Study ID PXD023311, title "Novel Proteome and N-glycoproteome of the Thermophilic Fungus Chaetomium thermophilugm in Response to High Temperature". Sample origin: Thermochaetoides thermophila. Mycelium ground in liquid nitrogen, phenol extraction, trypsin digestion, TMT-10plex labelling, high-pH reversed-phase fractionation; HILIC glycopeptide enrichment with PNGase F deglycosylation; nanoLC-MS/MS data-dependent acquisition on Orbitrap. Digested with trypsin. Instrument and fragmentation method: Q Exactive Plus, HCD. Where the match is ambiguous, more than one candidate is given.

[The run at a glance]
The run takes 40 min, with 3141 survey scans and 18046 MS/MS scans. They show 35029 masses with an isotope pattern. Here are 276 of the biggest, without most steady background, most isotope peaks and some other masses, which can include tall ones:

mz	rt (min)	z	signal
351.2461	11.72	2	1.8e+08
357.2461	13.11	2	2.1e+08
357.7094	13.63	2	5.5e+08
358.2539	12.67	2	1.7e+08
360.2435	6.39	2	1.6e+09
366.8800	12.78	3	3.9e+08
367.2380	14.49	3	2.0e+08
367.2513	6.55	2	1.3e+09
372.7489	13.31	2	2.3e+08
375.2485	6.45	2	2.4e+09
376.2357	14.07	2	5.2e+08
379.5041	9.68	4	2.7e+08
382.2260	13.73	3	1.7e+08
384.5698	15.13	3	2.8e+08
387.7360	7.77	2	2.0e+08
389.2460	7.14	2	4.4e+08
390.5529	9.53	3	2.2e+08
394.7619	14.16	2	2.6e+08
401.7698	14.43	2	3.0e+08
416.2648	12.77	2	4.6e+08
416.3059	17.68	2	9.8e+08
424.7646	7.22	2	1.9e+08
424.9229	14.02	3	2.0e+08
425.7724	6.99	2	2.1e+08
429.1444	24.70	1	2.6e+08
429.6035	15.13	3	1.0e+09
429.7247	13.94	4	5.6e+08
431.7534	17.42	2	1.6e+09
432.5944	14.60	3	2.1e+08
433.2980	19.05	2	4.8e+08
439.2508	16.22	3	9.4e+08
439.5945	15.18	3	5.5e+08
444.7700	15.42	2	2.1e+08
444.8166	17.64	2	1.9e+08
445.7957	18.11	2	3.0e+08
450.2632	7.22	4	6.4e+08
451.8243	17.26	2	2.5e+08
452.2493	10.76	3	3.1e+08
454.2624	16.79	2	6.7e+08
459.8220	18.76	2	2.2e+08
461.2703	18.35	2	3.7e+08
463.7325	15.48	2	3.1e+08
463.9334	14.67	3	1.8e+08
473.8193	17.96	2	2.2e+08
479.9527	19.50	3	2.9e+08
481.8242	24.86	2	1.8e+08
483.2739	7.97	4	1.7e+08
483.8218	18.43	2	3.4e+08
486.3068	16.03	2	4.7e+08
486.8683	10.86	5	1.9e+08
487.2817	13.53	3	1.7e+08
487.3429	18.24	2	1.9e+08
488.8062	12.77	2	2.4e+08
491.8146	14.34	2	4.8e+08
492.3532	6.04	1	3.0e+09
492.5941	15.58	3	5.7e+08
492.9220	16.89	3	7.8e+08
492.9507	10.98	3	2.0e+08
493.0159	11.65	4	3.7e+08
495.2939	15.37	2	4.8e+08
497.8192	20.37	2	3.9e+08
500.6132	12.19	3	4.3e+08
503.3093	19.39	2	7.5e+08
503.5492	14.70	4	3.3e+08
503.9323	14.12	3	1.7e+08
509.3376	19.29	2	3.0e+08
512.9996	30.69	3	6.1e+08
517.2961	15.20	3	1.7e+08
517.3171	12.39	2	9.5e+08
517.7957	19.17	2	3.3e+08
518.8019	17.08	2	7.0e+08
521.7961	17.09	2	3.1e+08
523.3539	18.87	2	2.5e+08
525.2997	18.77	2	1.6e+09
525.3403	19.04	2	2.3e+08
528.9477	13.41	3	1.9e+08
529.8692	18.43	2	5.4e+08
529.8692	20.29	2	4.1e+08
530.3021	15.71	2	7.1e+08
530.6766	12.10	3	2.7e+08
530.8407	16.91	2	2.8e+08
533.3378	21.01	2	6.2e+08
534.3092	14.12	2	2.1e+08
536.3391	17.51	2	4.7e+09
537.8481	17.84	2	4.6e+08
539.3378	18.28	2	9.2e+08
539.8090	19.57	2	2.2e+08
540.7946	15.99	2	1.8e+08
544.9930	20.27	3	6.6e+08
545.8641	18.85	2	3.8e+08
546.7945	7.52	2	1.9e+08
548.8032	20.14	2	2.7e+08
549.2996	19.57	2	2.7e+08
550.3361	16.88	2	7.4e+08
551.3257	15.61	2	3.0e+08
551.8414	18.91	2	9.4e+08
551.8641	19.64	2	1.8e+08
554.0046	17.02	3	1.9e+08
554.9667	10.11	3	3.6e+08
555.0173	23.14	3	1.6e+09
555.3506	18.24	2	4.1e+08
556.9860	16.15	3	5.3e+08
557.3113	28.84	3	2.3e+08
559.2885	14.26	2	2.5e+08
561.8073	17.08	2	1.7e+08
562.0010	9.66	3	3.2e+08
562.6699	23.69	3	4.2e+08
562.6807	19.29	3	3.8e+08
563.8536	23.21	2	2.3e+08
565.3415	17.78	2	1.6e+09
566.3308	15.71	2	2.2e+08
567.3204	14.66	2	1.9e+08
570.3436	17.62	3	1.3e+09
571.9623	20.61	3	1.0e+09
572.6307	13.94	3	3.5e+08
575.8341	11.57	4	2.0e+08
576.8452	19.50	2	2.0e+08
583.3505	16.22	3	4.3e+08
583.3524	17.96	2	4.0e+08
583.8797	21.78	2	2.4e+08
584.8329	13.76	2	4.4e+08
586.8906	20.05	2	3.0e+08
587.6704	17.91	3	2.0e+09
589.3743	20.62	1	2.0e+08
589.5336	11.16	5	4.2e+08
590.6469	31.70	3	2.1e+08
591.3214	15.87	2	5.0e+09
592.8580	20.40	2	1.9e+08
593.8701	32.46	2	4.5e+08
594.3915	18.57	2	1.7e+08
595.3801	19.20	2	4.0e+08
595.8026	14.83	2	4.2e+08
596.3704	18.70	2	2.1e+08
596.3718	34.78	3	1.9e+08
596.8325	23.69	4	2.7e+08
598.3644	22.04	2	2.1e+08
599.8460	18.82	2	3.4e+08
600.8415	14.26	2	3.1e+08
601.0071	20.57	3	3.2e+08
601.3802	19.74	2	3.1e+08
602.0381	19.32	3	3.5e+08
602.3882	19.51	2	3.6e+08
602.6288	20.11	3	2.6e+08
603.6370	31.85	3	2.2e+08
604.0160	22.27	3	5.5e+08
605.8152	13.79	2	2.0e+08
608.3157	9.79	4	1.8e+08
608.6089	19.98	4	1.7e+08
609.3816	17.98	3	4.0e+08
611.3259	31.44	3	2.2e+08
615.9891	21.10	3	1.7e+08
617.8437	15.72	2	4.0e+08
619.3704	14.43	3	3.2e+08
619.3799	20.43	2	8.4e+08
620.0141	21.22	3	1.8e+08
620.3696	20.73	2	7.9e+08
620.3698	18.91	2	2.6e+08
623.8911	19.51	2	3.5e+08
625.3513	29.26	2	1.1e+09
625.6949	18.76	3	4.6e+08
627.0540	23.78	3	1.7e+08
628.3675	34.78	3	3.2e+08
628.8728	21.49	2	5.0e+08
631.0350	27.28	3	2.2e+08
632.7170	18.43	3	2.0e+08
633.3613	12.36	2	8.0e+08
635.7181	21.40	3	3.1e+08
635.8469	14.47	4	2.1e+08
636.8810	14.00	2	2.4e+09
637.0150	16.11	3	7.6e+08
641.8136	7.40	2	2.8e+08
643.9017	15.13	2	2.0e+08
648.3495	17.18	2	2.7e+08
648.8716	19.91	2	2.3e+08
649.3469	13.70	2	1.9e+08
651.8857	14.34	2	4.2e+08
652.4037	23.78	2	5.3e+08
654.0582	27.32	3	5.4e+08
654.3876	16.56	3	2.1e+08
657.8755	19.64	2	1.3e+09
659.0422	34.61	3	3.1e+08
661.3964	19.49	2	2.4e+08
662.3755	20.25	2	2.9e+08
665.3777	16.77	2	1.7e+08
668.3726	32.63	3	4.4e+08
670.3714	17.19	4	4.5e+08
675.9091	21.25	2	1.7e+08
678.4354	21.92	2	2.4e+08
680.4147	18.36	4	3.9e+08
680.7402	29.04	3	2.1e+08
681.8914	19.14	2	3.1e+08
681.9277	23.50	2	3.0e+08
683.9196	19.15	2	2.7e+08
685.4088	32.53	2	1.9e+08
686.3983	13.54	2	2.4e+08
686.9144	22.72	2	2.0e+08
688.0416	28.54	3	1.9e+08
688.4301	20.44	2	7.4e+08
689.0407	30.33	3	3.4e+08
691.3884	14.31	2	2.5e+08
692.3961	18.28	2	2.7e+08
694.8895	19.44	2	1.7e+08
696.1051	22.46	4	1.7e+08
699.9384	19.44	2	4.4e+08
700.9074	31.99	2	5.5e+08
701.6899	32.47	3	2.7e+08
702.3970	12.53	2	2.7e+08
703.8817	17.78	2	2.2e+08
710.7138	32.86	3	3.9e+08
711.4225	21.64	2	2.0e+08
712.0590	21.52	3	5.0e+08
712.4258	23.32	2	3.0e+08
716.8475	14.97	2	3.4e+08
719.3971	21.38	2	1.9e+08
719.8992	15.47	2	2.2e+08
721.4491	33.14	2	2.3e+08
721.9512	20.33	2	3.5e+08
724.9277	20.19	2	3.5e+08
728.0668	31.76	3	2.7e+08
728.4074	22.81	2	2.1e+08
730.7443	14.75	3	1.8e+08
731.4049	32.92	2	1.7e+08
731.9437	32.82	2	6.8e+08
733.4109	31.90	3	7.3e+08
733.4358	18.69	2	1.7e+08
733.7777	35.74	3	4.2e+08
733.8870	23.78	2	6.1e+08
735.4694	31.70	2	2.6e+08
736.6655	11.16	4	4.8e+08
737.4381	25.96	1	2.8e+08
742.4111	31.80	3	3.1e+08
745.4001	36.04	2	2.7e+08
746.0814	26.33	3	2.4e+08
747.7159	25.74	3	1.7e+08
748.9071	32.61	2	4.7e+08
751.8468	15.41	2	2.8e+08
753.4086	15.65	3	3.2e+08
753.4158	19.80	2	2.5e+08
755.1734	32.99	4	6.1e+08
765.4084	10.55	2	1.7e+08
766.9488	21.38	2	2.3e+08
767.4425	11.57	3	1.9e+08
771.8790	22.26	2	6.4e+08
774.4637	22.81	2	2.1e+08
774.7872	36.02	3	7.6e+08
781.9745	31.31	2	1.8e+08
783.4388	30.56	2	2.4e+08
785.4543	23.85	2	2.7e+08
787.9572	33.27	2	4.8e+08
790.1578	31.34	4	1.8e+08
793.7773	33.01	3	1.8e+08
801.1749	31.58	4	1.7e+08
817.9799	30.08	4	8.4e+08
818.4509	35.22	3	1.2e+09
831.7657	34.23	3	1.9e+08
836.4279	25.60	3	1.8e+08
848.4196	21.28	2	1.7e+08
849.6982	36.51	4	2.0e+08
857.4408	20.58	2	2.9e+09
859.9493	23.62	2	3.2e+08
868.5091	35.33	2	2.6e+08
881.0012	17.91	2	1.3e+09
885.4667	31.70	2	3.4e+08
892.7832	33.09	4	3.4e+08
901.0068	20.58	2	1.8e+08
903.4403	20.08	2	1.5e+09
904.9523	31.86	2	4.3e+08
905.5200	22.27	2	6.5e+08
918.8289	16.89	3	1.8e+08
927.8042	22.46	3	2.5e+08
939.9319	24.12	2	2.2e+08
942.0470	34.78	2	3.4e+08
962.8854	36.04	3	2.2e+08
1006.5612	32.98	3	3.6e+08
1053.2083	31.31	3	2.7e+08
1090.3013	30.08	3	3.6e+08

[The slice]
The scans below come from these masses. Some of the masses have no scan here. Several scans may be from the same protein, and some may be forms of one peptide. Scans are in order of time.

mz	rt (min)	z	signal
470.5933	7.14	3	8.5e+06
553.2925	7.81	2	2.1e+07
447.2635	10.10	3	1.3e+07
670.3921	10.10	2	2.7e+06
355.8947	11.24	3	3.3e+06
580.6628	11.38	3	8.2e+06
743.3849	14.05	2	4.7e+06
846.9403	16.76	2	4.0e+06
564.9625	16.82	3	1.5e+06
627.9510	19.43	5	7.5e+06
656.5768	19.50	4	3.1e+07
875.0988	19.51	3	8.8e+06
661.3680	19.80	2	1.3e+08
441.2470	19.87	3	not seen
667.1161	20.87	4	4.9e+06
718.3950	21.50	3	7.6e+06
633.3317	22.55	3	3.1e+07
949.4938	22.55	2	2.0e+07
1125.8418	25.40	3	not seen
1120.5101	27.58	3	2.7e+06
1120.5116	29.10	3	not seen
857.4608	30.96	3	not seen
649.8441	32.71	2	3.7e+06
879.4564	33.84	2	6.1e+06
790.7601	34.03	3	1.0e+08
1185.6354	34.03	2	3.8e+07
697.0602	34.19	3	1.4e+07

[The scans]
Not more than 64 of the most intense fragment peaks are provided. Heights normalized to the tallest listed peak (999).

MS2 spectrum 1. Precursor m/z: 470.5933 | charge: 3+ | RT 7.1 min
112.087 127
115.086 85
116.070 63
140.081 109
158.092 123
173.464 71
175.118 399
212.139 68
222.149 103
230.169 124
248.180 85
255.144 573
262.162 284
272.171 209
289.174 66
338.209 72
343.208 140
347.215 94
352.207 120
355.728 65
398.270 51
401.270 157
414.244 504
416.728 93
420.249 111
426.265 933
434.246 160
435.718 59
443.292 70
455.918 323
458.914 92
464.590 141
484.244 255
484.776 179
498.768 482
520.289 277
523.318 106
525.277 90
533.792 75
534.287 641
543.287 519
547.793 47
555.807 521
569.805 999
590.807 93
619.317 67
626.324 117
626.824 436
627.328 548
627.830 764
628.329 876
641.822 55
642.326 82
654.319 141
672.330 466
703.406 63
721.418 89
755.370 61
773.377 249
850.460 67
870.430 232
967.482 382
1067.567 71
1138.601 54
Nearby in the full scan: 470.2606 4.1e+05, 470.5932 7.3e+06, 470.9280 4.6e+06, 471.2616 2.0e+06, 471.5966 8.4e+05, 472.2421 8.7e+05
Peak annotations: y1 +R 175.118, y2 +P 272.171, y3 +A 343.208, y4 +A 414.244, y5 +E 543.287, y6 +E 672.330, y7 +T 773.377, y8 +P 870.430, y8++ 435.718, y9 +P 967.482, y9++ 484.244, b2 +[TMT6plex]-GR 443.292, b2++ 222.149, b6++ 434.246, b7++ +E 498.768, b8 +A 1067.567, b8++ 534.287, b9 +A 1138.601, b9++ 569.805, y1-NH3 158.092, y2-NH3 255.144, y5-H2O 525.277, y6-H2O 654.319, y7-H2O 755.370, b2-NH3 426.265, b3-NH3 523.318, b3-NH3++ 262.162, b5-NH3 721.418, b6-NH3 850.460, prec-H2O+++ 464.590, immonium R-NH3 112.087, whole tag 230.169
Possible identities:
  [TMT6plex]-GRPPTEEAAPR (confidence 99%)
Protein: RING-type domain-containing protein (CTHT_0031310, G0S4K3, Chaetomium thermophilum)

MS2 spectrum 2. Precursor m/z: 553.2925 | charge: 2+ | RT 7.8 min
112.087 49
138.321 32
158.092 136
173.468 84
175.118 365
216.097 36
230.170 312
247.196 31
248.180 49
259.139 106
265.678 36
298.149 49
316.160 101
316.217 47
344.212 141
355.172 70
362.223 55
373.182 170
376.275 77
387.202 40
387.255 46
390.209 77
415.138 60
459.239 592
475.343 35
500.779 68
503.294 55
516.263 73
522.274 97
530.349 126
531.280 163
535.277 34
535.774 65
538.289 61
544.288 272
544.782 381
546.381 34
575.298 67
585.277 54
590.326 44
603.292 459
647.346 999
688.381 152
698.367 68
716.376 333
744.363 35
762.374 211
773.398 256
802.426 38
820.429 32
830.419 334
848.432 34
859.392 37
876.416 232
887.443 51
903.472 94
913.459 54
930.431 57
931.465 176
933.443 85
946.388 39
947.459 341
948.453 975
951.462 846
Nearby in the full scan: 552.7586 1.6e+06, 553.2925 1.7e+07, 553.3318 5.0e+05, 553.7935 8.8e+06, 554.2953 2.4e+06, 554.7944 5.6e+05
Peak annotations: y1 +R 175.118, y4 +GGT 390.209, y5 +I 503.294, y6 +S 590.326, y7 +G 647.346, y8 +D 762.374, b1 +[TMT6plex]-N 344.212, b2 +D 459.239, b3 +G 516.263, b4 +S 603.292, b5 +I 716.376, b6 +G 773.398, b7 +G 830.419, b8 +T 931.465, y1-NH3 158.092, y2-NH3 259.139, y3-NH3 316.160, y4-NH3 373.182, y8-H2O 744.363, b4-H2O 585.277, b5-H2O 698.367, b8-H2O 913.459, a1 316.217, a4 575.298, a5 688.381, a7 802.426, a8 903.472, prec-H2O++ 544.288, prec-NH3++ 544.782, internal-GGT 216.097, immonium R-NH3 112.087, whole tag 230.170
Possible identities:
  [TMT6plex]-NDGSIGGTR (confidence 99%)
Protein: CAP-Gly domain-containing protein (CTHT_0008380, G0S014, Chaetomium thermophilum)

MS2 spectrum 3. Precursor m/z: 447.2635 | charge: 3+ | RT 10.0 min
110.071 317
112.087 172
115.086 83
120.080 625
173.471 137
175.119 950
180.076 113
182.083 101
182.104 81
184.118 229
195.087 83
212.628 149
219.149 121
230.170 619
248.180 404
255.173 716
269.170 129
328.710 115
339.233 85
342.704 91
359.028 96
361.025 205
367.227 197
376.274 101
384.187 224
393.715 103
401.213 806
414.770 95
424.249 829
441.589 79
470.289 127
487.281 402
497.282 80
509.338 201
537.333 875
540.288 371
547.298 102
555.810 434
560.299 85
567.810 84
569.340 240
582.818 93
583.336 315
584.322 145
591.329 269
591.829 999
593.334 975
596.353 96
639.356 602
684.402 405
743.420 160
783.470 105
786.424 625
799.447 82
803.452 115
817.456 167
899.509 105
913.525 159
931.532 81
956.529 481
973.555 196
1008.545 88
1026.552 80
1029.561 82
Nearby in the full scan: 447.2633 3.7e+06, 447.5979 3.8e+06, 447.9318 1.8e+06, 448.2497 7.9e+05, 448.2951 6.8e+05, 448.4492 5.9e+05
Peak annotations: y1 +R 175.119, y3 +PE 401.213, y6 +FVR 803.452, y8 +GI 973.555, y8++ 487.281, b1 +[TMT6plex]-H 367.227, b1++ 184.118, b2 +G 424.249, b2++ 212.628, b3 +I 537.333, b3++ 269.170, b4 +F 684.402, b4++ 342.704, b5 +V 783.470, b6++ +R 470.289, b8++ +PE 583.336, y3-NH3 384.187, y4-NH3 540.288, y5-NH3 639.356, y6-NH3 786.424, y6-NH3++ 393.715, y7-NH3 899.509, y8-NH3 956.529, a1 339.233, a3 509.338, prec-NH3+++ 441.589, immonium H 110.071, immonium R-NH3 112.087, immonium F 120.080, whole tag 230.170
Possible identities:
  [TMT6plex]-HGIFVRPER (confidence 99%)
Protein: CAP-Gly domain-containing protein (CTHT_0008380, G0S014, Chaetomium thermophilum)

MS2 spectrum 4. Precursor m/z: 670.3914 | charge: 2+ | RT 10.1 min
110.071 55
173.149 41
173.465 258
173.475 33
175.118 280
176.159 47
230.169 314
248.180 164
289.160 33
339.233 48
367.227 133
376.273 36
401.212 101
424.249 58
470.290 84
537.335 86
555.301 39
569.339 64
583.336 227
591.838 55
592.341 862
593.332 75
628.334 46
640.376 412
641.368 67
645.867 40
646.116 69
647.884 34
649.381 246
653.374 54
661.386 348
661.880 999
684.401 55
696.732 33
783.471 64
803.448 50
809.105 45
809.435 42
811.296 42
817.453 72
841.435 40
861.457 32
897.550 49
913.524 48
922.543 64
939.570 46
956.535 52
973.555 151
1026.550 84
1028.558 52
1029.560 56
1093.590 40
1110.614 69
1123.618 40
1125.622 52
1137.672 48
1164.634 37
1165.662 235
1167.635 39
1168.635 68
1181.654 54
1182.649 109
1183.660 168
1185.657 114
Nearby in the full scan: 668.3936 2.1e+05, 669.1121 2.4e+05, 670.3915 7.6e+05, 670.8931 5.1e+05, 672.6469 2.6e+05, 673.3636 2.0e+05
The same neutral mass as scan 3, in a different charge state and at about the same time. Recurring here: that scan's b4, b5, b6++, b8++, y1, y3, y6 and y8.
Peak annotations: y1 +R 175.118, y3 +PE 401.212, y6 +FVR 803.448, y8 +GI 973.555, b1 +[TMT6plex]-H 367.227, b2 +G 424.249, b3 +I 537.335, b4 +F 684.401, b5 +V 783.471, b6 +R 939.570, b6++ 470.290, b8 +PE 1165.662, b8++ 583.336, y8-NH3 956.535, b6-NH3 922.543, a1 339.233, a8 1137.672, prec-H2O++ 661.386, prec-NH3++ 661.880, immonium H 110.071, whole tag 230.169
Possible identities:
  [TMT6plex]-HGIFVRPER (confidence 99%)
Protein: CAP-Gly domain-containing protein (CTHT_0008380, G0S014, Chaetomium thermophilum)

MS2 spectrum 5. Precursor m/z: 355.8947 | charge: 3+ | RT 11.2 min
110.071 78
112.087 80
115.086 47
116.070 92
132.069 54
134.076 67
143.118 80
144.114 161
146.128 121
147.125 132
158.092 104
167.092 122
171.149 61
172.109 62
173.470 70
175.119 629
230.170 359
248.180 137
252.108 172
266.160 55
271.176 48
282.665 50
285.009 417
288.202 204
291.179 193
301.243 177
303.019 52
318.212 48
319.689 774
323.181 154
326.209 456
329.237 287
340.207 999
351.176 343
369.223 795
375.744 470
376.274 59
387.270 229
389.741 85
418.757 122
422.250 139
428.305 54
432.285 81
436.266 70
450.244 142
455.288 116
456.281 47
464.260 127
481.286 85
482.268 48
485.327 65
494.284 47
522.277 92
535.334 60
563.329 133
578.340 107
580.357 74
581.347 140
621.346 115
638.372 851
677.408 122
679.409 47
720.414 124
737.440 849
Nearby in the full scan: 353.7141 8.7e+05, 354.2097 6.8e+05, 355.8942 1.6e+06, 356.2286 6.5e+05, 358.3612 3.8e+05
Peak annotations: y1 +R 175.119, y2 +L 288.202, y3 +V 387.270, y4 +H[Carbamidomethyl] 581.347, y4++ 291.179, y5 +G 638.372, y5++ 319.689, y6 +V 737.440, y6++ 369.223, b1 +[TMT6plex]-V 329.237, b2 +V 428.305, b3 +G 485.327, b4 +H[Carbamidomethyl] 679.409, b4++ 340.207, b5++ +V 389.741, y1-NH3 158.092, y2-NH3 271.176, y4-NH3++ 282.665, y5-NH3 621.346, y6-NH3 720.414, a1 301.243, internal-GH[Carbamidomethyl] 252.108, internal-VGH[Carbamidomethyl] 351.176, internal-VGH[Carbamidomethyl]V 450.244, internal-GH[Carbamidomethyl]VL 464.260, immonium H 110.071, immonium R-NH3 112.087, whole tag 230.170
Possible identities:
  [TMT6plex]-VVGH[Carbamidomethyl]VLR (confidence 90%)
Protein: Rab GDP dissociation inhibitor (CTHT_0029670, G0S8F2, Chaetomium thermophilum)

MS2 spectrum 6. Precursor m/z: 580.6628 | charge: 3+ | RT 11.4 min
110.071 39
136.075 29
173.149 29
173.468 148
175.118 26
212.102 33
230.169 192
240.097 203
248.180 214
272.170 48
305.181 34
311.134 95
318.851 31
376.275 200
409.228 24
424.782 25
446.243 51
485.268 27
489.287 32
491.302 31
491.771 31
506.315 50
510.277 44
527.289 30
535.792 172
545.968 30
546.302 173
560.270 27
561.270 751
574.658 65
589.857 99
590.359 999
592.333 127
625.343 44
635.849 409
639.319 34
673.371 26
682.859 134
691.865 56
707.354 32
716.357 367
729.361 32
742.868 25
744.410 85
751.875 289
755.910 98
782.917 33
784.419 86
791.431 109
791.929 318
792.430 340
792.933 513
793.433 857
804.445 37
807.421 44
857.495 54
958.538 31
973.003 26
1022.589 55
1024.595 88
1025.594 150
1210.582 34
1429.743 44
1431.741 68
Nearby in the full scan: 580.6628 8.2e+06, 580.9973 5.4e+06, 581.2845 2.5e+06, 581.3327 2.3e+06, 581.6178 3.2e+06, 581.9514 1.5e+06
Peak annotations: y1 +K[TMT6plex] 376.275, y2 +D 491.302, y3++ +K[TMT6plex] 424.782, y4++ +Y 506.315, y6++ +PA 590.359, b2 +[TMT6plex]-SE 446.243, b3 +D 561.270, b5 +PA 729.361, b7++ +YK[TMT6plex] 625.343, b8++ +D 682.859, prec-H2O+++ 574.658, internal-PAYK[TMT6plex]D 804.445, immonium Y 136.075, whole tag 230.169
Possible identities:
  [TMT6plex]-SEDPAYK[TMT6plex]DK[TMT6plex] (confidence 99%)
Protein: Thioredoxin (CTHT_0037020, G0S7P1, Chaetomium thermophilum)

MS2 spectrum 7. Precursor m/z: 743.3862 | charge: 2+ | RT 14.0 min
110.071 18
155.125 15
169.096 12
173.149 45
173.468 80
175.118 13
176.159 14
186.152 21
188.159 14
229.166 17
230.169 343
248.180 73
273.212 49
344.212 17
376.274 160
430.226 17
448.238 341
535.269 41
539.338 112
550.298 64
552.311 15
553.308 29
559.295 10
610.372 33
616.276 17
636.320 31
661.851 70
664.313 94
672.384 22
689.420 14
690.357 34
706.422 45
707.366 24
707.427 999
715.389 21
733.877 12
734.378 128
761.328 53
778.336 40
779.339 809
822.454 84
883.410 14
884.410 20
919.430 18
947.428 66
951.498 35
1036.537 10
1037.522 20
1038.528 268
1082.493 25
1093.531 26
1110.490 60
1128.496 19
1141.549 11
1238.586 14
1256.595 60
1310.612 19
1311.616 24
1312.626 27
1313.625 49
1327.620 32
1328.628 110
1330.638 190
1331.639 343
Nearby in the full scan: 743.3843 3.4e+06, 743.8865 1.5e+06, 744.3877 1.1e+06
Peak annotations: y1 +K[TMT6plex] 376.274, y2 +Y 539.338, y3 +A 610.372, y4 +P 707.427, y5 +D 822.454, y6 +E 951.498, y7 +S 1038.528, b1 +[TMT6plex]-W[Dioxidation] 448.238, b2 +S 535.269, b3 +E 664.313, b4 +D 779.339, b6 +PA 947.428, b7 +Y 1110.490, y4-H2O 689.420, b4-H2O 761.328, a3 636.320, a6 919.430, a7 1082.493, prec-H2O++ 734.378, internal-PA 169.096, whole tag 230.169
Possible identities:
  [TMT6plex]-W[Dioxidation]SEDPAYK[TMT6plex] (confidence 90%)
Protein: Thioredoxin (CTHT_0037020, G0S7P1, Chaetomium thermophilum)

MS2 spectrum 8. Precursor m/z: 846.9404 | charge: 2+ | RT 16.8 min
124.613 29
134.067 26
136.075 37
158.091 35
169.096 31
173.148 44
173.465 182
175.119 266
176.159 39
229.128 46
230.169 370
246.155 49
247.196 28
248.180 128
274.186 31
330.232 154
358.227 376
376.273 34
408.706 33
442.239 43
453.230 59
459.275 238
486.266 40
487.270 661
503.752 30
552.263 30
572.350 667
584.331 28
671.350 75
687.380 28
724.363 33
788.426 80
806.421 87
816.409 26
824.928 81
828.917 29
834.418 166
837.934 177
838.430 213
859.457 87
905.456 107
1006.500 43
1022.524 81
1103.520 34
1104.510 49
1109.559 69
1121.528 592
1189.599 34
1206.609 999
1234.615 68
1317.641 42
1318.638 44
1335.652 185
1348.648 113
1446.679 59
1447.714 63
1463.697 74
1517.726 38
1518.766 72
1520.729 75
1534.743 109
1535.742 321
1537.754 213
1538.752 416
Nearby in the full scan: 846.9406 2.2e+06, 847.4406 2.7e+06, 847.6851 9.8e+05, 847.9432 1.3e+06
Peak annotations: y1 +R 175.119, y2 +A 246.155, y5 +INV 572.350, y6 +D 687.380, y7 +T 788.426, y8 +A 859.457, y9 +Y 1022.524, y10 +S 1109.559, y11 +P 1206.609, y12 +E 1335.652, b1 +[TMT6plex]-Q 358.227, b2 +E 487.270, b4 +PS 671.350, b5 +Y 834.418, b6 +A 905.456, b7 +T 1006.500, b8 +D 1121.528, b9 +I 1234.615, b10 +N 1348.648, b11 +V 1447.714, b12 +A 1518.766, y1-NH3 158.091, y2-NH3 229.128, y4-NH3 442.239, y12-H2O 1317.641, y12-NH3 1318.638, b5-H2O 816.409, b8-H2O 1103.520, b8-NH3 1104.510, a1 330.232, a5 806.421, prec-H2O++ 837.934, prec-NH3++ 838.430, immonium Y 136.075, whole tag 230.169
Possible identities:
  [TMT6plex]-QEPSYATDINVAR (confidence 99%)
Protein: RNA-binding protein rnp24-like protein (CTHT_0062810, G0SE82, Chaetomium thermophilum)

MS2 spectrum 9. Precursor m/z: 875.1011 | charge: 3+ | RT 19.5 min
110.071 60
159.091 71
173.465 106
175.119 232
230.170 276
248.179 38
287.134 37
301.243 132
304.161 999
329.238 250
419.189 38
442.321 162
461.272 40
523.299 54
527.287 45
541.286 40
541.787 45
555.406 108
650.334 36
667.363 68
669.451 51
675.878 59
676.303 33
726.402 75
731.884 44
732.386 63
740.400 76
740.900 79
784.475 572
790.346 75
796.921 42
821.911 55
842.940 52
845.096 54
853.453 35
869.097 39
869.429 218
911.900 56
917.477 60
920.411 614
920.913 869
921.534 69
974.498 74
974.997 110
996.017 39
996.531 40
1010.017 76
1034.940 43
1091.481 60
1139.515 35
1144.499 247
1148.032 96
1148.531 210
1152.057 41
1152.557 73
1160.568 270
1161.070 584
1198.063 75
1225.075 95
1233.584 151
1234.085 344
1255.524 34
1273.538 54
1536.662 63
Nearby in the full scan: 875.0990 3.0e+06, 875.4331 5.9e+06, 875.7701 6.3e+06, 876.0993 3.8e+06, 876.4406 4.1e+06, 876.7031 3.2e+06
Peak annotations: y1 +R 175.119, y2 +E 304.161, y3 +D 419.189, y5 +AW 676.303, y6 +N 790.346, y10 1144.499, y11 +E 1273.538, y15++ 920.411, y17++ +ND 1034.940, y18++ +I 1091.481, y19++ +L 1148.032, b1 +[TMT6plex]-V 329.238, b2 +L 442.321, b3 +I 555.406, b4 +N 669.451, b5 +D 784.475, b6 +H 921.534, b6++ 461.272, b7++ +C[Carbamidomethyl] 541.286, b9++ +LR 675.878, b10++ +E 740.400, b14++ 917.477, b15++ +N 974.498, b16++ +A 1010.017, b18++ +WD 1160.568, y2-NH3 287.134, y11-H2O 1255.524, y15-NH3++ 911.900, y19-NH3++ 1139.515, b9-NH3++ 667.363, b10-NH3++ 731.884, b18-NH3++ 1152.057, a1 301.243, prec-H2O+++ 869.097, prec-NH3+++ 869.429, immonium H 110.071, immonium W 159.091, whole tag 230.170, b7++ isotope 541.787, b10-NH3++ isotope 732.386, b10++ isotope 740.900, y15++ isotope 920.913, b15++ isotope 974.997, y19++ isotope 1148.531, b18-NH3++ isotope 1152.557, b18++ isotope 1161.070
Possible identities:
  [TMT6plex]-VLINDHC[Carbamidomethyl]LREPGAENAWDER (confidence 99%)
Protein: O-methyltransferase C-terminal domain-containing protein (CTHT_0014040, G0S1L6, Chaetomium thermophilum)

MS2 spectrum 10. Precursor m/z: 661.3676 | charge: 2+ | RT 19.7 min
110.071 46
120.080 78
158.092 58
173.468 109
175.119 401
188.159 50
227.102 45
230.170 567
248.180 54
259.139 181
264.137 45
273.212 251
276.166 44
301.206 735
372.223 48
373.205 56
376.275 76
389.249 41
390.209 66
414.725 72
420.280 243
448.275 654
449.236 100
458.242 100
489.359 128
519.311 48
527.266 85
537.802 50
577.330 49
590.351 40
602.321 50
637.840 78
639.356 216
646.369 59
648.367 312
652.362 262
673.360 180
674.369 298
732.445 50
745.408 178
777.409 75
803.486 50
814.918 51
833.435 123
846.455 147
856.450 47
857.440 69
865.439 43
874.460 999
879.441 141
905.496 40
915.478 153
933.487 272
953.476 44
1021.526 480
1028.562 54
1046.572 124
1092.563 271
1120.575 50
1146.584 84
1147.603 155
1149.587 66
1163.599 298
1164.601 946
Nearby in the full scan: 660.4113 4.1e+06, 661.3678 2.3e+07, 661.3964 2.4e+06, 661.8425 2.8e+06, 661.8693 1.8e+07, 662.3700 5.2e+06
Peak annotations: y1 +R 175.119, y2 +T 276.166, y3 +L 389.249, y5 +TS 577.330, y6 +A 648.367, y7 +E 777.409, y8 +P 874.460, y9 +F 1021.526, b1 +[TMT6plex]-A 301.206, b2 +F 448.275, b4 +PE 674.369, b5 +A 745.408, b6 +T 846.455, b7 +S 933.487, b8 +L 1046.572, y1-NH3 158.092, y2-NH3 259.139, y3-NH3 372.223, y8-H2O 856.450, y8-NH3 857.440, b7-H2O 915.478, b8-H2O 1028.562, a1 273.212, a2 420.280, a7 905.496, prec-H2O++ 652.362, internal-PE 227.102, internal-ATSL 373.205, immonium F 120.080, whole tag 230.170
Possible identities:
  [TMT6plex]-AFPEATSLTR (confidence 99%)
Protein: O-methyltransferase C-terminal domain-containing protein (CTHT_0014040, G0S1L6, Chaetomium thermophilum)
Likely interfering peptide: [TMT6plex]-AFAAGADIK[TMT6plex]/2 at m/z 661.40, with y1 376.275, y2 489.359, b3 519.311, b4 590.351, y5 732.445, y6 803.486, b7 833.435

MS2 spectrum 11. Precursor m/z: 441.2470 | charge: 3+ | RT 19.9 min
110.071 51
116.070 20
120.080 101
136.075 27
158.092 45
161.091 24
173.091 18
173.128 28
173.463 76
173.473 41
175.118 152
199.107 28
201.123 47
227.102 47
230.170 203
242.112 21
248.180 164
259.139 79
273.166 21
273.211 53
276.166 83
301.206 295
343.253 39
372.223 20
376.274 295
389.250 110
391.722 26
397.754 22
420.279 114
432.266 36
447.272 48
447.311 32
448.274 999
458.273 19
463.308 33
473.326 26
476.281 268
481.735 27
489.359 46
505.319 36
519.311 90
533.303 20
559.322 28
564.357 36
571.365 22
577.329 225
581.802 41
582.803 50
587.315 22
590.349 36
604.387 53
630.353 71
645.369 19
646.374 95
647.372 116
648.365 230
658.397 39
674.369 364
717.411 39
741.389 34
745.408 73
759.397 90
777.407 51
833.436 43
Same neutral mass as scan 10, in a different charge state and at about the same time. Shared peaks include scan 10's b4, b5, y1, y2, y3, y5, y6 and y7.
Peak annotations: y1 +R 175.118, y2 +T 276.166, y3 +L 389.250, y4 +S 476.281, y5 +T 577.329, y6 +A 648.365, y7 +E 777.407, b1 +[TMT6plex]-A 301.206, b2 +F 448.274, b4 +PE 674.369, b5 +A 745.408, y1-NH3 158.092, y2-NH3 259.139, y3-NH3 372.223, y4-H2O 458.273, y5-H2O 559.322, y6-H2O 630.353, y7-H2O 759.397, a1 273.211, a2 420.279, a4 646.374, a5 717.411, internal-AT 173.091, internal-SL-CO 173.128, internal-PE-CO 199.107, internal-SL 201.123, internal-PE 227.102, immonium F 120.080, whole tag 230.170
Possible identities:
  [TMT6plex]-AFPEATSLTR (confidence 99%)
Protein: O-methyltransferase C-terminal domain-containing protein (CTHT_0014040, G0S1L6, Chaetomium thermophilum)
Likely interfering peptide: [TMT6plex]-AFAAGADIK[TMT6plex]/3 at m/z 441.27, with y1 376.274, y2 489.359, b3 519.311, b4 590.349, y3 604.387, b5 647.372, b7 833.436

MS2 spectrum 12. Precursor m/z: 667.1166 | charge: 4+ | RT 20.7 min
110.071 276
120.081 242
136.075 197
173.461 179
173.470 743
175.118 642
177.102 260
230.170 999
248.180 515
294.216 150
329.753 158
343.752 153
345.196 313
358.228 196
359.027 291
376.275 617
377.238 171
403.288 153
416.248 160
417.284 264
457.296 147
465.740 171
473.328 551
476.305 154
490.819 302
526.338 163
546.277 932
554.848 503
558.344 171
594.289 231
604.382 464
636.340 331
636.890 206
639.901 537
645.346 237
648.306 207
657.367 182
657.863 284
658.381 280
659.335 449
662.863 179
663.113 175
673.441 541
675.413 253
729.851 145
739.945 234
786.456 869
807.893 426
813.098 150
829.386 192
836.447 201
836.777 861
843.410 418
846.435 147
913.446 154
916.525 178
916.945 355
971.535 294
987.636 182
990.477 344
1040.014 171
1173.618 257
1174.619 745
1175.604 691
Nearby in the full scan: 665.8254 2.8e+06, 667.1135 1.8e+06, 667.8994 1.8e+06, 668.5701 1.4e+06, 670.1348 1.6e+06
Peak annotations: y1 +R 175.118, y7++ 465.740, y9++ +QE 594.289, y12++ +AAE 729.851, y14++ +GV 807.893, y15++ +A 843.410, y16++ +F 916.945, y17++ +F 990.477, y18++ +V 1040.014, b1++ +[TMT6plex]-K[TMT6plex] 294.216, b2++ +V 343.752, b3++ +F 417.284, b4++ +F 490.819, b5++ +A 526.338, b6++ +G 554.848, b7++ +V 604.382, b8++ +A 639.901, b9++ +A 675.413, b10++ +E 739.945, y7-NH3 913.446, prec-NH3++++ 662.863, immonium F 120.081, whole tag 230.170, prec-NH3++++ isotope 663.113
Possible identities:
  [TMT6plex]-K[TMT6plex]VFFAGVAAEQENERENIR (confidence 99%)
Protein: Uncharacterized protein (CTHT_0064380, G0SEN5, Chaetomium thermophilum)

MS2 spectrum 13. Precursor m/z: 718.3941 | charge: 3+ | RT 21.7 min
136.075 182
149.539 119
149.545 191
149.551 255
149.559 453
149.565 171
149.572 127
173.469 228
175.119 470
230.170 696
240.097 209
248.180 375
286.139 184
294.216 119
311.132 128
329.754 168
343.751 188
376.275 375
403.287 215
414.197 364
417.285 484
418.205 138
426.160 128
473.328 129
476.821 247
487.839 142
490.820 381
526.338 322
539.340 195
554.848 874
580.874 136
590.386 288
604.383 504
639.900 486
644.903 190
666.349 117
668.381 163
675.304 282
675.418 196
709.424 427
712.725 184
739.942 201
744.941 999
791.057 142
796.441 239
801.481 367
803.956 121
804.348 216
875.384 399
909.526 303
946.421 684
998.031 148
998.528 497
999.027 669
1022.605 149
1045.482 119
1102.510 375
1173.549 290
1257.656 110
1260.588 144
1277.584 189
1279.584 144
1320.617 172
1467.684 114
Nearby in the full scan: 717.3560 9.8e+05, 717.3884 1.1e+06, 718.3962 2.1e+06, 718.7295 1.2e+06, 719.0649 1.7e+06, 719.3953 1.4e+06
Relative to scan 12, the neutral mass is about 512.28 Da lighter. The peaks in common include scan 12's b4++, b5++, b6++, b7++, b8++, b9++, b10++ and y1.
Peak annotations: y1 +R 175.119, y3 +NE 418.205, y5 +QE 675.304, y6 +E 804.348, y7 +A 875.384, y8 +A 946.421, y9 +V 1045.482, y10 +G 1102.510, y11 +A 1173.549, y12 +F 1320.617, y13 +F 1467.684, b1++ +[TMT6plex]-K[TMT6plex] 294.216, b2++ +V 343.751, b3++ +F 417.285, b4++ +F 490.820, b5++ +A 526.338, b6++ +G 554.848, b7++ +V 604.383, b8++ +A 639.900, b9++ +A 675.418, b10++ +E 739.942, prec-NH3+++ 712.725, whole tag 230.170
Possible identities:
  [TMT6plex]-K[TMT6plex]VFFAGVAAEQENER (confidence 99%)
Protein: Uncharacterized protein (CTHT_0064380, G0SEN5, Chaetomium thermophilum)

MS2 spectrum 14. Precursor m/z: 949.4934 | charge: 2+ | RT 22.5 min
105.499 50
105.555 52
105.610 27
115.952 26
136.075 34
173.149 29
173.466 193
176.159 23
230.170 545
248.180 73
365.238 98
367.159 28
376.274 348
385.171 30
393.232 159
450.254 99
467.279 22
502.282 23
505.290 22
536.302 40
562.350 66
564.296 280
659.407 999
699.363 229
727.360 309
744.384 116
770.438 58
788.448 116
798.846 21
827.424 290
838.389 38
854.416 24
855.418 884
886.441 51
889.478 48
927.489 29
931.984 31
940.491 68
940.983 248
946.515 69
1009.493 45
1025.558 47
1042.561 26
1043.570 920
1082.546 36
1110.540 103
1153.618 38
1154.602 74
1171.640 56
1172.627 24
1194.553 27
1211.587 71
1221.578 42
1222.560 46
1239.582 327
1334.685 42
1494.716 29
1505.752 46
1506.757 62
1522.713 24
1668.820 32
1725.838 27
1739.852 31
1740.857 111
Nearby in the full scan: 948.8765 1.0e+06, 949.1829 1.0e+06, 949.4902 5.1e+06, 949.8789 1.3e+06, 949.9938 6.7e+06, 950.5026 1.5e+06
Peak annotations: y1 +K[TMT6plex] 376.274, y2 +W 562.350, y3 +P 659.407, y4 +E 788.448, y6 +GT 946.515, y7 +P 1043.570, y9 +YQ 1334.685, y11 +GN 1505.752, b1 +[TMT6plex]-Y 393.232, b2 +G 450.254, b3 +N 564.296, b4 +Y 727.360, b5 +Q 855.418, b7 +PG 1009.493, b8 +T 1110.540, b9 +E 1239.582, b11 +PW 1522.713, y4-H2O 770.438, y7-H2O 1025.558, y8-H2O 1153.618, y8-NH3 1154.602, b5-NH3 838.389, b9-H2O 1221.578, b9-NH3 1222.560, a1 365.238, a3 536.302, a4 699.363, a5 827.424, a8 1082.546, a9 1211.587, a11 1494.716, prec-H2O++ 940.491, prec-NH3++ 940.983, internal-PGTE 385.171, immonium Y 136.075, whole tag 230.170, y11 isotope 1506.757
Possible identities:
  [TMT6plex]-YGNYQPGTEPWK[TMT6plex] (confidence 99%)
Protein: Rab GDP dissociation inhibitor (CTHT_0029670, G0S8F2, Chaetomium thermophilum)

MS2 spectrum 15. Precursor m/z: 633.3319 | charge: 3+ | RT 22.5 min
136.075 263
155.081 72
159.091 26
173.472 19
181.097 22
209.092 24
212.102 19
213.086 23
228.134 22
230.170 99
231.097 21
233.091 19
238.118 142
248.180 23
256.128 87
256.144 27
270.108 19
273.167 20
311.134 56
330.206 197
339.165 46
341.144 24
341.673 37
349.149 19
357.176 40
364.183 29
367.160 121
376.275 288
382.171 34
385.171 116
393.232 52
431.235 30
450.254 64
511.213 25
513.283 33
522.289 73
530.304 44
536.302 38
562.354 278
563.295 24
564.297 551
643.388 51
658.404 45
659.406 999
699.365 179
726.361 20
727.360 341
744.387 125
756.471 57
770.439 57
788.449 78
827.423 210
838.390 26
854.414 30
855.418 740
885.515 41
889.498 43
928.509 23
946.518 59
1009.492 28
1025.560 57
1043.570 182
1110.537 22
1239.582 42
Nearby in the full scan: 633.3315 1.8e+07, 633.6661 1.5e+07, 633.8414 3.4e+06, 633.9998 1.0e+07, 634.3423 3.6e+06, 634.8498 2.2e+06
Same neutral mass as scan 14, at another charge and at about the same time. Recurring here: that scan's b8, b9, y1, y2, y3, y4, y6 and y7.
Peak annotations: y1 +K[TMT6plex] 376.275, y2 +W 562.354, y3 +P 659.406, y3++ 330.206, y4 +E 788.449, y5 +T 889.498, y6 +G 946.518, y7 +P 1043.570, y7++ 522.289, b1 +[TMT6plex]-Y 393.232, b2 +G 450.254, b3 +N 564.297, b4 +Y 727.360, b5 +Q 855.418, b7 +PG 1009.492, b8 +T 1110.537, b9 +E 1239.582, y2-NH3++ 273.167, y4-H2O 770.439, y6-H2O 928.509, y7-H2O 1025.560, y7-H2O++ 513.283, b5-NH3 838.390, a3 536.302, a4 699.365, a5 827.423, internal-PG 155.081, internal-TE-H2O 213.086, internal-TE 231.097, internal-PGT-H2O 238.118, internal-PGT 256.128, internal-PGTE 385.171, immonium Y 136.075, immonium W 159.091, whole tag 230.170
Possible identities:
  [TMT6plex]-YGNYQPGTEPWK[TMT6plex] (confidence 99%)
Protein: Rab GDP dissociation inhibitor (CTHT_0029670, G0S8F2, Chaetomium thermophilum)

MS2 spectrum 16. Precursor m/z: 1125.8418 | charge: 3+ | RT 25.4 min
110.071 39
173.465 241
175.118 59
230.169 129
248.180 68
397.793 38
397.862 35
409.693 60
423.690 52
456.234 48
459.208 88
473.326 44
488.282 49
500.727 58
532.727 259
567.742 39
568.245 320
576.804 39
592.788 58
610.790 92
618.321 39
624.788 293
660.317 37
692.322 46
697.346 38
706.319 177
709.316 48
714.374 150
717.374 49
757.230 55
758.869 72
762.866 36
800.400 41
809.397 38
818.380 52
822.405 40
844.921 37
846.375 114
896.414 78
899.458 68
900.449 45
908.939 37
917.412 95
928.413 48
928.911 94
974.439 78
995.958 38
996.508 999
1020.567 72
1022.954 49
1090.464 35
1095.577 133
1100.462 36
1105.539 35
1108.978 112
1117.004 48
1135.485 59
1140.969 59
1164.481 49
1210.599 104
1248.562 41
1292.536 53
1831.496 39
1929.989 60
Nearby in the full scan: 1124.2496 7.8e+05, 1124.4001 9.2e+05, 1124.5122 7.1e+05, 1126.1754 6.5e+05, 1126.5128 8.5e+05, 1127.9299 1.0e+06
Peak annotations: y1 +R 175.118, y4 +AIE 488.282, y6 +PE 714.374, y9 +GGA 899.458, y10 +P 996.508, y11 +V 1095.577, y12 +D 1210.599, b4 709.316, b5 +H 846.375, b5++ 423.690, b6 +A 917.412, b6++ 459.208, b7++ +M[Oxidation] 532.727, b8 +A 1135.485, b8++ 568.245, b9 +L 1248.562, b9++ 624.788, b10++ +Y 706.319, b11++ +L 762.866, b14++ +TDD 928.413, b17++ +YM[Oxidation]D 1140.969, y6-NH3 697.346, y18-NH3++ 974.439, a5 818.380, immonium H 110.071, whole tag 230.169, b14++ isotope 928.911
Possible identities:
  [TMT6plex]-DFC[Carbamidomethyl]GHAM[Oxidation]ALYLTDDYM[Oxidation]DVPGGAPEAIER (confidence 99%)
Protein: Rab GDP dissociation inhibitor (CTHT_0029670, G0S8F2, Chaetomium thermophilum)

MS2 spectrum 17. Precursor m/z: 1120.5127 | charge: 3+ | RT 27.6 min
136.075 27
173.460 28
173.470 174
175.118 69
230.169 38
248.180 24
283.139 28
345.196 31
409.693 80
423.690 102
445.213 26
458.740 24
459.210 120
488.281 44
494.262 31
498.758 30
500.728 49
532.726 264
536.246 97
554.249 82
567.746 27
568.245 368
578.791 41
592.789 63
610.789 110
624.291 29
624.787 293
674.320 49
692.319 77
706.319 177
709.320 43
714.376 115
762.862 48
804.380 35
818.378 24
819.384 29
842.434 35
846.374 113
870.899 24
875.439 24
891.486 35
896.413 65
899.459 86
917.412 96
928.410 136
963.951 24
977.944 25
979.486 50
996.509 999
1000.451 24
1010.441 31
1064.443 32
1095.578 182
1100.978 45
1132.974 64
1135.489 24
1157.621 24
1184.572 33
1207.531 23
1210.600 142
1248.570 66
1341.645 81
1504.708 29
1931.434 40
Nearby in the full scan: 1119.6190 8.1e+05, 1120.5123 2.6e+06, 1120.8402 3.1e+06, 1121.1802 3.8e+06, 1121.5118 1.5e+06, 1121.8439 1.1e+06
Compared with scan 16, the neutral mass is about 15.99 Da lighter. The peaks in common include scan 16's b14++, y1, y4, y6, y9, y10, y11 and y12. Shifted by that mass, divided by the ion's charge: that scan's b17++ to 1132.974.
Peak annotations: y1 +R 175.118, y4 +AIE 488.281, y6 +PE 714.376, y8 +GA 842.434, y9 +G 899.459, y10 +P 996.509, y10++ 498.758, y11 +V 1095.578, y12 +D 1210.600, y13 +M 1341.645, y14 +Y 1504.708, b1 +[TMT6plex]-D 345.196, b4 +FC[Carbamidomethyl]G 709.320, b5 +H 846.374, b5++ 423.690, b6 +A 917.412, b6++ 459.210, b7 +M[Oxidation] 1064.443, b7++ 532.726, b8 +A 1135.489, b8++ 568.245, b9 +L 1248.570, b9++ 624.787, b10++ +Y 706.319, b11++ +L 762.862, b13++ +TD 870.899, b14++ +D 928.410, b17++ +YMD 1132.974, y10-NH3 979.486, b7-CH4SO 1000.451, b9-CH4SO 1184.572, b12-H2O++ 804.380, a5 818.378, internal-PGGA 283.139, immonium Y 136.075, whole tag 230.169
Possible identities:
  [TMT6plex]-DFC[Carbamidomethyl]GHAM[Oxidation]ALYLTDDYMDVPGGAPEAIER (confidence 99%)
Protein: Rab GDP dissociation inhibitor (CTHT_0029670, G0S8F2, Chaetomium thermophilum)

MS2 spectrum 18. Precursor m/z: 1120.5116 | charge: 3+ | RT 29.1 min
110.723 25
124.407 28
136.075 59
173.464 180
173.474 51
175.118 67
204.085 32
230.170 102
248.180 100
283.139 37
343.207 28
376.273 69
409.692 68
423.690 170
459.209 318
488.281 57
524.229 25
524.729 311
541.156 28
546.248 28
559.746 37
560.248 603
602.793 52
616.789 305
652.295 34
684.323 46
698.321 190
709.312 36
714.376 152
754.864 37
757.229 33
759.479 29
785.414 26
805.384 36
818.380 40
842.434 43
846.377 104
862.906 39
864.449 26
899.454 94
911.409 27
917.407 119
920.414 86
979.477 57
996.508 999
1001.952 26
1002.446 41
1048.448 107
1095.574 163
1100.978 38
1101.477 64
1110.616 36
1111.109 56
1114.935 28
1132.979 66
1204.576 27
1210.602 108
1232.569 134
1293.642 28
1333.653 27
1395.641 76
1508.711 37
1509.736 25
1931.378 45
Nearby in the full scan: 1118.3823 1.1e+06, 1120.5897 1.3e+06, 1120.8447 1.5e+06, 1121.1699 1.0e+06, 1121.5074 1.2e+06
Same precursor as scan 17, but 2 min later. A modification may sit on another residue here, which would move the fragments between the two sites. Shared peaks include that scan's y1, y4, y6, y8, y9, y10, y11 and y12.
Peak annotations: y1 +R 175.118, y4 +AIE 488.281, y6 +PE 714.376, y7 +A 785.414, y8 +G 842.434, y9 +G 899.454, y10 +P 996.508, y11 +V 1095.574, y12 +D 1210.602, b3 +[TMT6plex]-DFC[Carbamidomethyl] 652.295, b4 +G 709.312, b5 +H 846.377, b5++ 423.690, b6 +A 917.407, b6++ 459.209, b7 +M 1048.448, b7++ 524.729, b8++ +A 560.248, b9 +L 1232.569, b9++ 616.789, b10 +Y 1395.641, b10++ 698.321, b11 +L 1508.711, b11++ 754.864, b12++ +T 805.384, b13++ +D 862.906, b14++ +D 920.414, b15++ +Y 1001.952, b17++ +M[Oxidation]D 1132.979, y10-NH3 979.477, y13-CH4SO 1293.642, b8-H2O 1101.477, b14-H2O++ 911.409, a5 818.380, a9 1204.576, internal-PGGA 283.139, internal-DDYM[Oxidation] 541.156, immonium Y 136.075, whole tag 230.170, b15++ isotope 1002.446
Possible identities:
  [TMT6plex]-DFC[Carbamidomethyl]GHAMALYLTDDYM[Oxidation]DVPGGAPEAIER (confidence 99%)
Protein: Rab GDP dissociation inhibitor (CTHT_0029670, G0S8F2, Chaetomium thermophilum)

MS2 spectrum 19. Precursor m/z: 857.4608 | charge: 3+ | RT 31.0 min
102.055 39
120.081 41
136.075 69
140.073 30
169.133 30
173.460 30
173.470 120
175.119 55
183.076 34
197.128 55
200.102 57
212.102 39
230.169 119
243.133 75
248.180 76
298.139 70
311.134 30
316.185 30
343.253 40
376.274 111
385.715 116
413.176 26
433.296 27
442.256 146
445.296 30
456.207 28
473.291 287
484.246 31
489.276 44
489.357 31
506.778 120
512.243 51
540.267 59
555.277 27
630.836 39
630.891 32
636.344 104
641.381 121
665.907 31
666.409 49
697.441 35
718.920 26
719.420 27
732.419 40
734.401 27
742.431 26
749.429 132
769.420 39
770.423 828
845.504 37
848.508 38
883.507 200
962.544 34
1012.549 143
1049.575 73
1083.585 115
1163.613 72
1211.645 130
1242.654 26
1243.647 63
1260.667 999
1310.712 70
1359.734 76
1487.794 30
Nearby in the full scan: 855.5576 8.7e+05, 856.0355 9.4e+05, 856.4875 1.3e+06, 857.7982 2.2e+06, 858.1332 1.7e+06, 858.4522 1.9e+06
Peak annotations: none
Possible identities: not identified

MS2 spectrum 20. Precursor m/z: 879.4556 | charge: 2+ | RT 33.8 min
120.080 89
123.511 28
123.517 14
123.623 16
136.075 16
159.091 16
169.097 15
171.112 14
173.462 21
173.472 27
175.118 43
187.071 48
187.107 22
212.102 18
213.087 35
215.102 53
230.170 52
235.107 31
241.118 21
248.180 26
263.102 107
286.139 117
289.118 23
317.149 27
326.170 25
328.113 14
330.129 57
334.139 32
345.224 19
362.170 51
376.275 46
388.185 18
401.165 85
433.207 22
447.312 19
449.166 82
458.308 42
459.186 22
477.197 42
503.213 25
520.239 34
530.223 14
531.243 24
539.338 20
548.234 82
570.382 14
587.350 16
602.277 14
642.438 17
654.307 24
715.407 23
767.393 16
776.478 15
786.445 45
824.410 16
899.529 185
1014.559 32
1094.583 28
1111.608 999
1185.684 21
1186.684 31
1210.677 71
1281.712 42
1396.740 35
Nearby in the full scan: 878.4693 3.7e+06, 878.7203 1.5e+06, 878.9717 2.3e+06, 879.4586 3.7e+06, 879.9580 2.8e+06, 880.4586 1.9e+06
Peak annotations: y1 +R 175.118, y3 +GI 345.224, y4 +L 458.308, y5 +E 587.350, y6 +Q 715.407, y7 +A 786.445, y8 +L 899.529, y9 +D 1014.559, y10 +P 1111.608, y11 +V 1210.677, y12 +A 1281.712, y13 +D 1396.740, b2 +FD 263.102, b3 +V 362.170, b4 +D 477.197, b5 +A 548.234, y10-NH3 1094.583, b4-H2O 459.186, b5-H2O 530.223, a2 235.107, a5 520.239, internal-AV 171.112, internal-DA 187.071, internal-DV-CO 187.107, internal-PD 213.087, internal-DV 215.102, internal-VDA 286.139, internal-PDL 326.170, internal-DVD 330.129, internal-DVDA 401.165, internal-PDLAQE 654.307, immonium F 120.080
Possible identities:
  FDVDAVPDLAQELGIR (confidence 99%)
Protein: Thioredoxin (CTHT_0037020, G0S7P1, Chaetomium thermophilum)

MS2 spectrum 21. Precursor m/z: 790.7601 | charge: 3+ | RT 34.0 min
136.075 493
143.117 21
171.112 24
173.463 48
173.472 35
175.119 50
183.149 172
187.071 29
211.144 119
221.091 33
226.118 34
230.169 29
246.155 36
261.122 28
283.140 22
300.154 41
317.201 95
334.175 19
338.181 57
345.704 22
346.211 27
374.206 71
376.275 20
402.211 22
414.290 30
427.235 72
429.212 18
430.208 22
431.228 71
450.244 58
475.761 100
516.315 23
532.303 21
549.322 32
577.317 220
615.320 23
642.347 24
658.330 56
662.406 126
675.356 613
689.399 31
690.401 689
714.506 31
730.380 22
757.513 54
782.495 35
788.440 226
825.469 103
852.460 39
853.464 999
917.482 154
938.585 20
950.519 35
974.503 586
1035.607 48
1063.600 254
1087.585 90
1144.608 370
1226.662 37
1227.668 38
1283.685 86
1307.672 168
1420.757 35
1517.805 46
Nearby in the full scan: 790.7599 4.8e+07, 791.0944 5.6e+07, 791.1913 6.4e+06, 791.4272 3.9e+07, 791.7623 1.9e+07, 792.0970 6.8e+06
Peak annotations: y1 +R 175.119, y2 +A 246.155, y4 +GF 450.244, y6 +PQ 675.356, y6++ 338.181, y7 +L 788.440, y8 +E 917.482, y9 +G 974.503, y10 +L 1087.585, y11 +G 1144.608, y12 +Y 1307.672, y13 +L 1420.757, y14 +P 1517.805, b1 +[TMT6plex]-S 317.201, b3 +PY 577.317, b4 +I 690.401, b5 +Y 853.464, b6 +P 950.519, b7 +L 1063.600, b8 +Y 1226.662, b9 +G 1283.685, y6-NH3 658.330, a3 549.322, a4 662.406, a5 825.469, a7 1035.607, internal-GL-CO 143.117, internal-GL 171.112, internal-PL-CO 183.149, internal-GE 187.071, internal-PL 211.144, internal-YG 221.091, internal-PQ 226.118, internal-PY 261.122, internal-PQG 283.140, internal-LGE 300.154, internal-LYG 334.175, internal-PYI 374.206, internal-PQGF 430.208, internal-PLYG 431.228, immonium Y 136.075, whole tag 230.169, b8 isotope 1227.668
Possible identities:
  [TMT6plex]-SPYIYPLYGLGELPQGFAR (confidence 99%)
Protein: Rab GDP dissociation inhibitor (CTHT_0029670, G0S8F2, Chaetomium thermophilum)

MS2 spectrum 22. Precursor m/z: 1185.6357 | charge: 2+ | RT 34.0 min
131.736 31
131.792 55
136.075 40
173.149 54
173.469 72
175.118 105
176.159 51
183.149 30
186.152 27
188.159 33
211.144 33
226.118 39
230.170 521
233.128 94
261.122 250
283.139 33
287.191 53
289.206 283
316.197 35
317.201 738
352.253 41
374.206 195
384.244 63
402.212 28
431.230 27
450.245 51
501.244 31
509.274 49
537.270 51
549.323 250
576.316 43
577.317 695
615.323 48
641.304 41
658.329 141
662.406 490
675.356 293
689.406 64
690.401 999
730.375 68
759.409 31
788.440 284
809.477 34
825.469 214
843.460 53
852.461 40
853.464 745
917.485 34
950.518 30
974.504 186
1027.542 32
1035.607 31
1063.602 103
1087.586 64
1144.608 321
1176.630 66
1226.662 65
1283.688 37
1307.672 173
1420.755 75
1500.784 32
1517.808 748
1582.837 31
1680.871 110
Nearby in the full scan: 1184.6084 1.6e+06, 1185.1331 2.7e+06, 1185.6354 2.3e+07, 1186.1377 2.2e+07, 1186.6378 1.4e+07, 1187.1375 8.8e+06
Same neutral mass as scan 21, in a different charge state and at about the same time. Shared peaks include scan 21's y7, y8, y9, y10, y11, y12, y13 and y14.
Peak annotations: y1 +R 175.118, y4 +GFA 450.245, y6 +PQ 675.356, y7 +L 788.440, y8 +E 917.485, y9 +G 974.504, y10 +L 1087.586, y11 +G 1144.608, y12 +Y 1307.672, y13 +L 1420.755, y14 +P 1517.808, y14++ 759.409, y15 +Y 1680.871, y18++ +PYI 1027.542, b1 +[TMT6plex]-S 317.201, b3 +PY 577.317, b4 +I 690.401, b5 +Y 853.464, b6 +P 950.518, b7 +L 1063.602, b8 +Y 1226.662, b9 +G 1283.688, b12 +LGE 1582.837, y6-NH3 658.329, y14-NH3 1500.784, a1 289.206, a3 549.323, a4 662.406, a5 825.469, a7 1035.607, prec-H2O++ 1176.630, internal-PL-CO 183.149, internal-PL 211.144, internal-PQ 226.118, internal-PY-CO 233.128, internal-PY 261.122, internal-PQG 283.139, internal-PYI 374.206, internal-PLYG 431.230, internal-PQGFA 501.244, internal-PYIY 537.270, immonium Y 136.075, whole tag 230.170
Possible identities:
  [TMT6plex]-SPYIYPLYGLGELPQGFAR (confidence 99%)
Protein: Rab GDP dissociation inhibitor (CTHT_0029670, G0S8F2, Chaetomium thermophilum)

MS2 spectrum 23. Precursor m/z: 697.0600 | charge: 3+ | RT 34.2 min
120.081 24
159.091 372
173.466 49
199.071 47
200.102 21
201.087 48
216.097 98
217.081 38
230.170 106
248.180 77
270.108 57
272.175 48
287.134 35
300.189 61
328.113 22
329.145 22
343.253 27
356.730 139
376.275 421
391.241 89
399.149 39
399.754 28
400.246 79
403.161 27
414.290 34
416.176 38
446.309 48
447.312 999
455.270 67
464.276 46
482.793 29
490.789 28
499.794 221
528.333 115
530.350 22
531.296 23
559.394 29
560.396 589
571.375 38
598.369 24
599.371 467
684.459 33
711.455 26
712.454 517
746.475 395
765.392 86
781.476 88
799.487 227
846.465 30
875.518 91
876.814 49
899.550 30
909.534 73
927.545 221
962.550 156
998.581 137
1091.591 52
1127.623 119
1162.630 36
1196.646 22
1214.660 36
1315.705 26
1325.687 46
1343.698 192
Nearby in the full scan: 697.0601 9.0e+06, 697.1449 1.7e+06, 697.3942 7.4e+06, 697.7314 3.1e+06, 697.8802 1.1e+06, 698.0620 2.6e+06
Peak annotations: y1 +K[TMT6plex] 376.275, y2 +A 447.312, y3 +L 560.396, y4 +W 746.475, y5 +E 875.518, y6 +S 962.550, y7 +E 1091.591, y8 +A 1162.630, b1 +[TMT6plex]-L 343.253, b2 +A 414.290, b3 +N 528.333, b4 +A 599.371, b5 +L 712.454, b6 +S 799.487, b7 +Q 927.545, b8 +A 998.581, b9 +E 1127.623, b10 +S 1214.660, b11 +E 1343.698, b6-H2O 781.476, b7-H2O 909.534, b10-H2O 1196.646, b11-H2O 1325.687, a4 571.375, a5 684.459, a7 899.550, a11 1315.705, internal-ES-H2O 199.071, internal-QA 200.102, internal-AE 201.087, internal-SQ 216.097, internal-ES 217.081, internal-SQA 287.134, internal-QAE 329.145, internal-SEW 403.161, internal-SQAE 416.176, immonium W 159.091, whole tag 230.170
Possible identities:
  [TMT6plex]-LANALSQAESEWLAK[TMT6plex] (confidence 99%)
Protein: Lysophospholipase (CTHT_0060680, G0SF37, Chaetomium thermophilum)

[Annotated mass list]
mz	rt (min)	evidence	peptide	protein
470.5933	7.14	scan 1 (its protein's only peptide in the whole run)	[TMT6plex]-GRPPTEEAAPR	RING-type domain-containing protein (G0S4K3) (rests on one peptide)
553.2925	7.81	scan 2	[TMT6plex]-NDGSIGGTR	CAP-Gly domain-containing protein (G0S014)
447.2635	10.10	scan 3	[TMT6plex]-HGIFVRPER	CAP-Gly domain-containing protein (G0S014)
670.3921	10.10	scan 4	[TMT6plex]-HGIFVRPER	CAP-Gly domain-containing protein (G0S014)
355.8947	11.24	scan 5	[TMT6plex]-VVGH[Carbamidomethyl]VLR	Rab GDP dissociation inhibitor (G0S8F2)
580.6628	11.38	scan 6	[TMT6plex]-SEDPAYK[TMT6plex]DK[TMT6plex]	Thioredoxin (G0S7P1)
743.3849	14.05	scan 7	[TMT6plex]-W[Dioxidation]SEDPAYK[TMT6plex]	Thioredoxin (G0S7P1)
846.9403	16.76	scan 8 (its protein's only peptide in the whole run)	[TMT6plex]-QEPSYATDINVAR	RNA-binding protein rnp24-like protein (G0SE82) (rests on one peptide)
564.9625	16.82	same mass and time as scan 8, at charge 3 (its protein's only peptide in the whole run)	[TMT6plex]-QEPSYATDINVAR	RNA-binding protein rnp24-like protein (G0SE82) (rests on one peptide)
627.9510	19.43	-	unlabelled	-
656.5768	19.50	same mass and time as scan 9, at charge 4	[TMT6plex]-VLINDHC[Carbamidomethyl]LREPGAENAWDER	O-methyltransferase C-terminal domain-containing protein (G0S1L6)
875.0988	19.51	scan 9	[TMT6plex]-VLINDHC[Carbamidomethyl]LREPGAENAWDER	O-methyltransferase C-terminal domain-containing protein (G0S1L6)
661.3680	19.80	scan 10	[TMT6plex]-AFPEATSLTR	O-methyltransferase C-terminal domain-containing protein (G0S1L6)
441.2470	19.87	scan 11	[TMT6plex]-AFPEATSLTR	O-methyltransferase C-terminal domain-containing protein (G0S1L6)
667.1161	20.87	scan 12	[TMT6plex]-K[TMT6plex]VFFAGVAAEQENERENIR	Uncharacterized protein (G0SEN5)
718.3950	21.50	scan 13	[TMT6plex]-K[TMT6plex]VFFAGVAAEQENER	Uncharacterized protein (G0SEN5)
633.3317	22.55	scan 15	[TMT6plex]-YGNYQPGTEPWK[TMT6plex]	Rab GDP dissociation inhibitor (G0S8F2)
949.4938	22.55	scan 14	[TMT6plex]-YGNYQPGTEPWK[TMT6plex]	Rab GDP dissociation inhibitor (G0S8F2)
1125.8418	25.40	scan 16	[TMT6plex]-DFC[Carbamidomethyl]GHAM[Oxidation]ALYLTDDYM[Oxidation]DVPGGAPEAIER	Rab GDP dissociation inhibitor (G0S8F2)
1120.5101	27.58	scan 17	[TMT6plex]-DFC[Carbamidomethyl]GHAM[Oxidation]ALYLTDDYMDVPGGAPEAIER	Rab GDP dissociation inhibitor (G0S8F2)
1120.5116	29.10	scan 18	[TMT6plex]-DFC[Carbamidomethyl]GHAMALYLTDDYM[Oxidation]DVPGGAPEAIER	Rab GDP dissociation inhibitor (G0S8F2)
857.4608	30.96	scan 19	unlabelled	-
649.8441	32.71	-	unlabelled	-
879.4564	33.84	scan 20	FDVDAVPDLAQELGIR	Thioredoxin (G0S7P1)
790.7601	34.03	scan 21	[TMT6plex]-SPYIYPLYGLGELPQGFAR	Rab GDP dissociation inhibitor (G0S8F2)
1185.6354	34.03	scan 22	[TMT6plex]-SPYIYPLYGLGELPQGFAR	Rab GDP dissociation inhibitor (G0S8F2)
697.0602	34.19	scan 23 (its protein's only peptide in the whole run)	[TMT6plex]-LANALSQAESEWLAK[TMT6plex]	Lysophospholipase (G0SF37) (rests on one peptide)

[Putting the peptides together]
- Scans 2, 3 and 4: 2 peptides of CAP-Gly domain-containing protein (CTHT_0008380, G0S014, Chaetomium thermophilum). These scans cover residues 196-204 and 214-222 of its 240 residues.
- Scans 5, 14, 15, 16, 17, 18, 21 and 22: 4 peptides of Rab GDP dissociation inhibitor (CTHT_0029670, G0S8F2, Chaetomium thermophilum). These scans cover residues 59-70, 193-220, 234-252 and 313-319 of its 465 residues.
- Scans 6, 7 and 20: 3 peptides of Thioredoxin (CTHT_0037020, G0S7P1, Chaetomium thermophilum). These scans cover residues 44-53 and 59-74 of its 109 residues.
- Scans 9, 10 and 11: 2 peptides of O-methyltransferase C-terminal domain-containing protein (CTHT_0014040, G0S1L6, Chaetomium thermophilum). These scans cover residues 262-271 and 437-456 of its 523 residues.
- Scans 12 and 13: 2 peptides of Uncharacterized protein (CTHT_0064380, G0SEN5, Chaetomium thermophilum). These scans cover residues 343-361 of its 632 residues.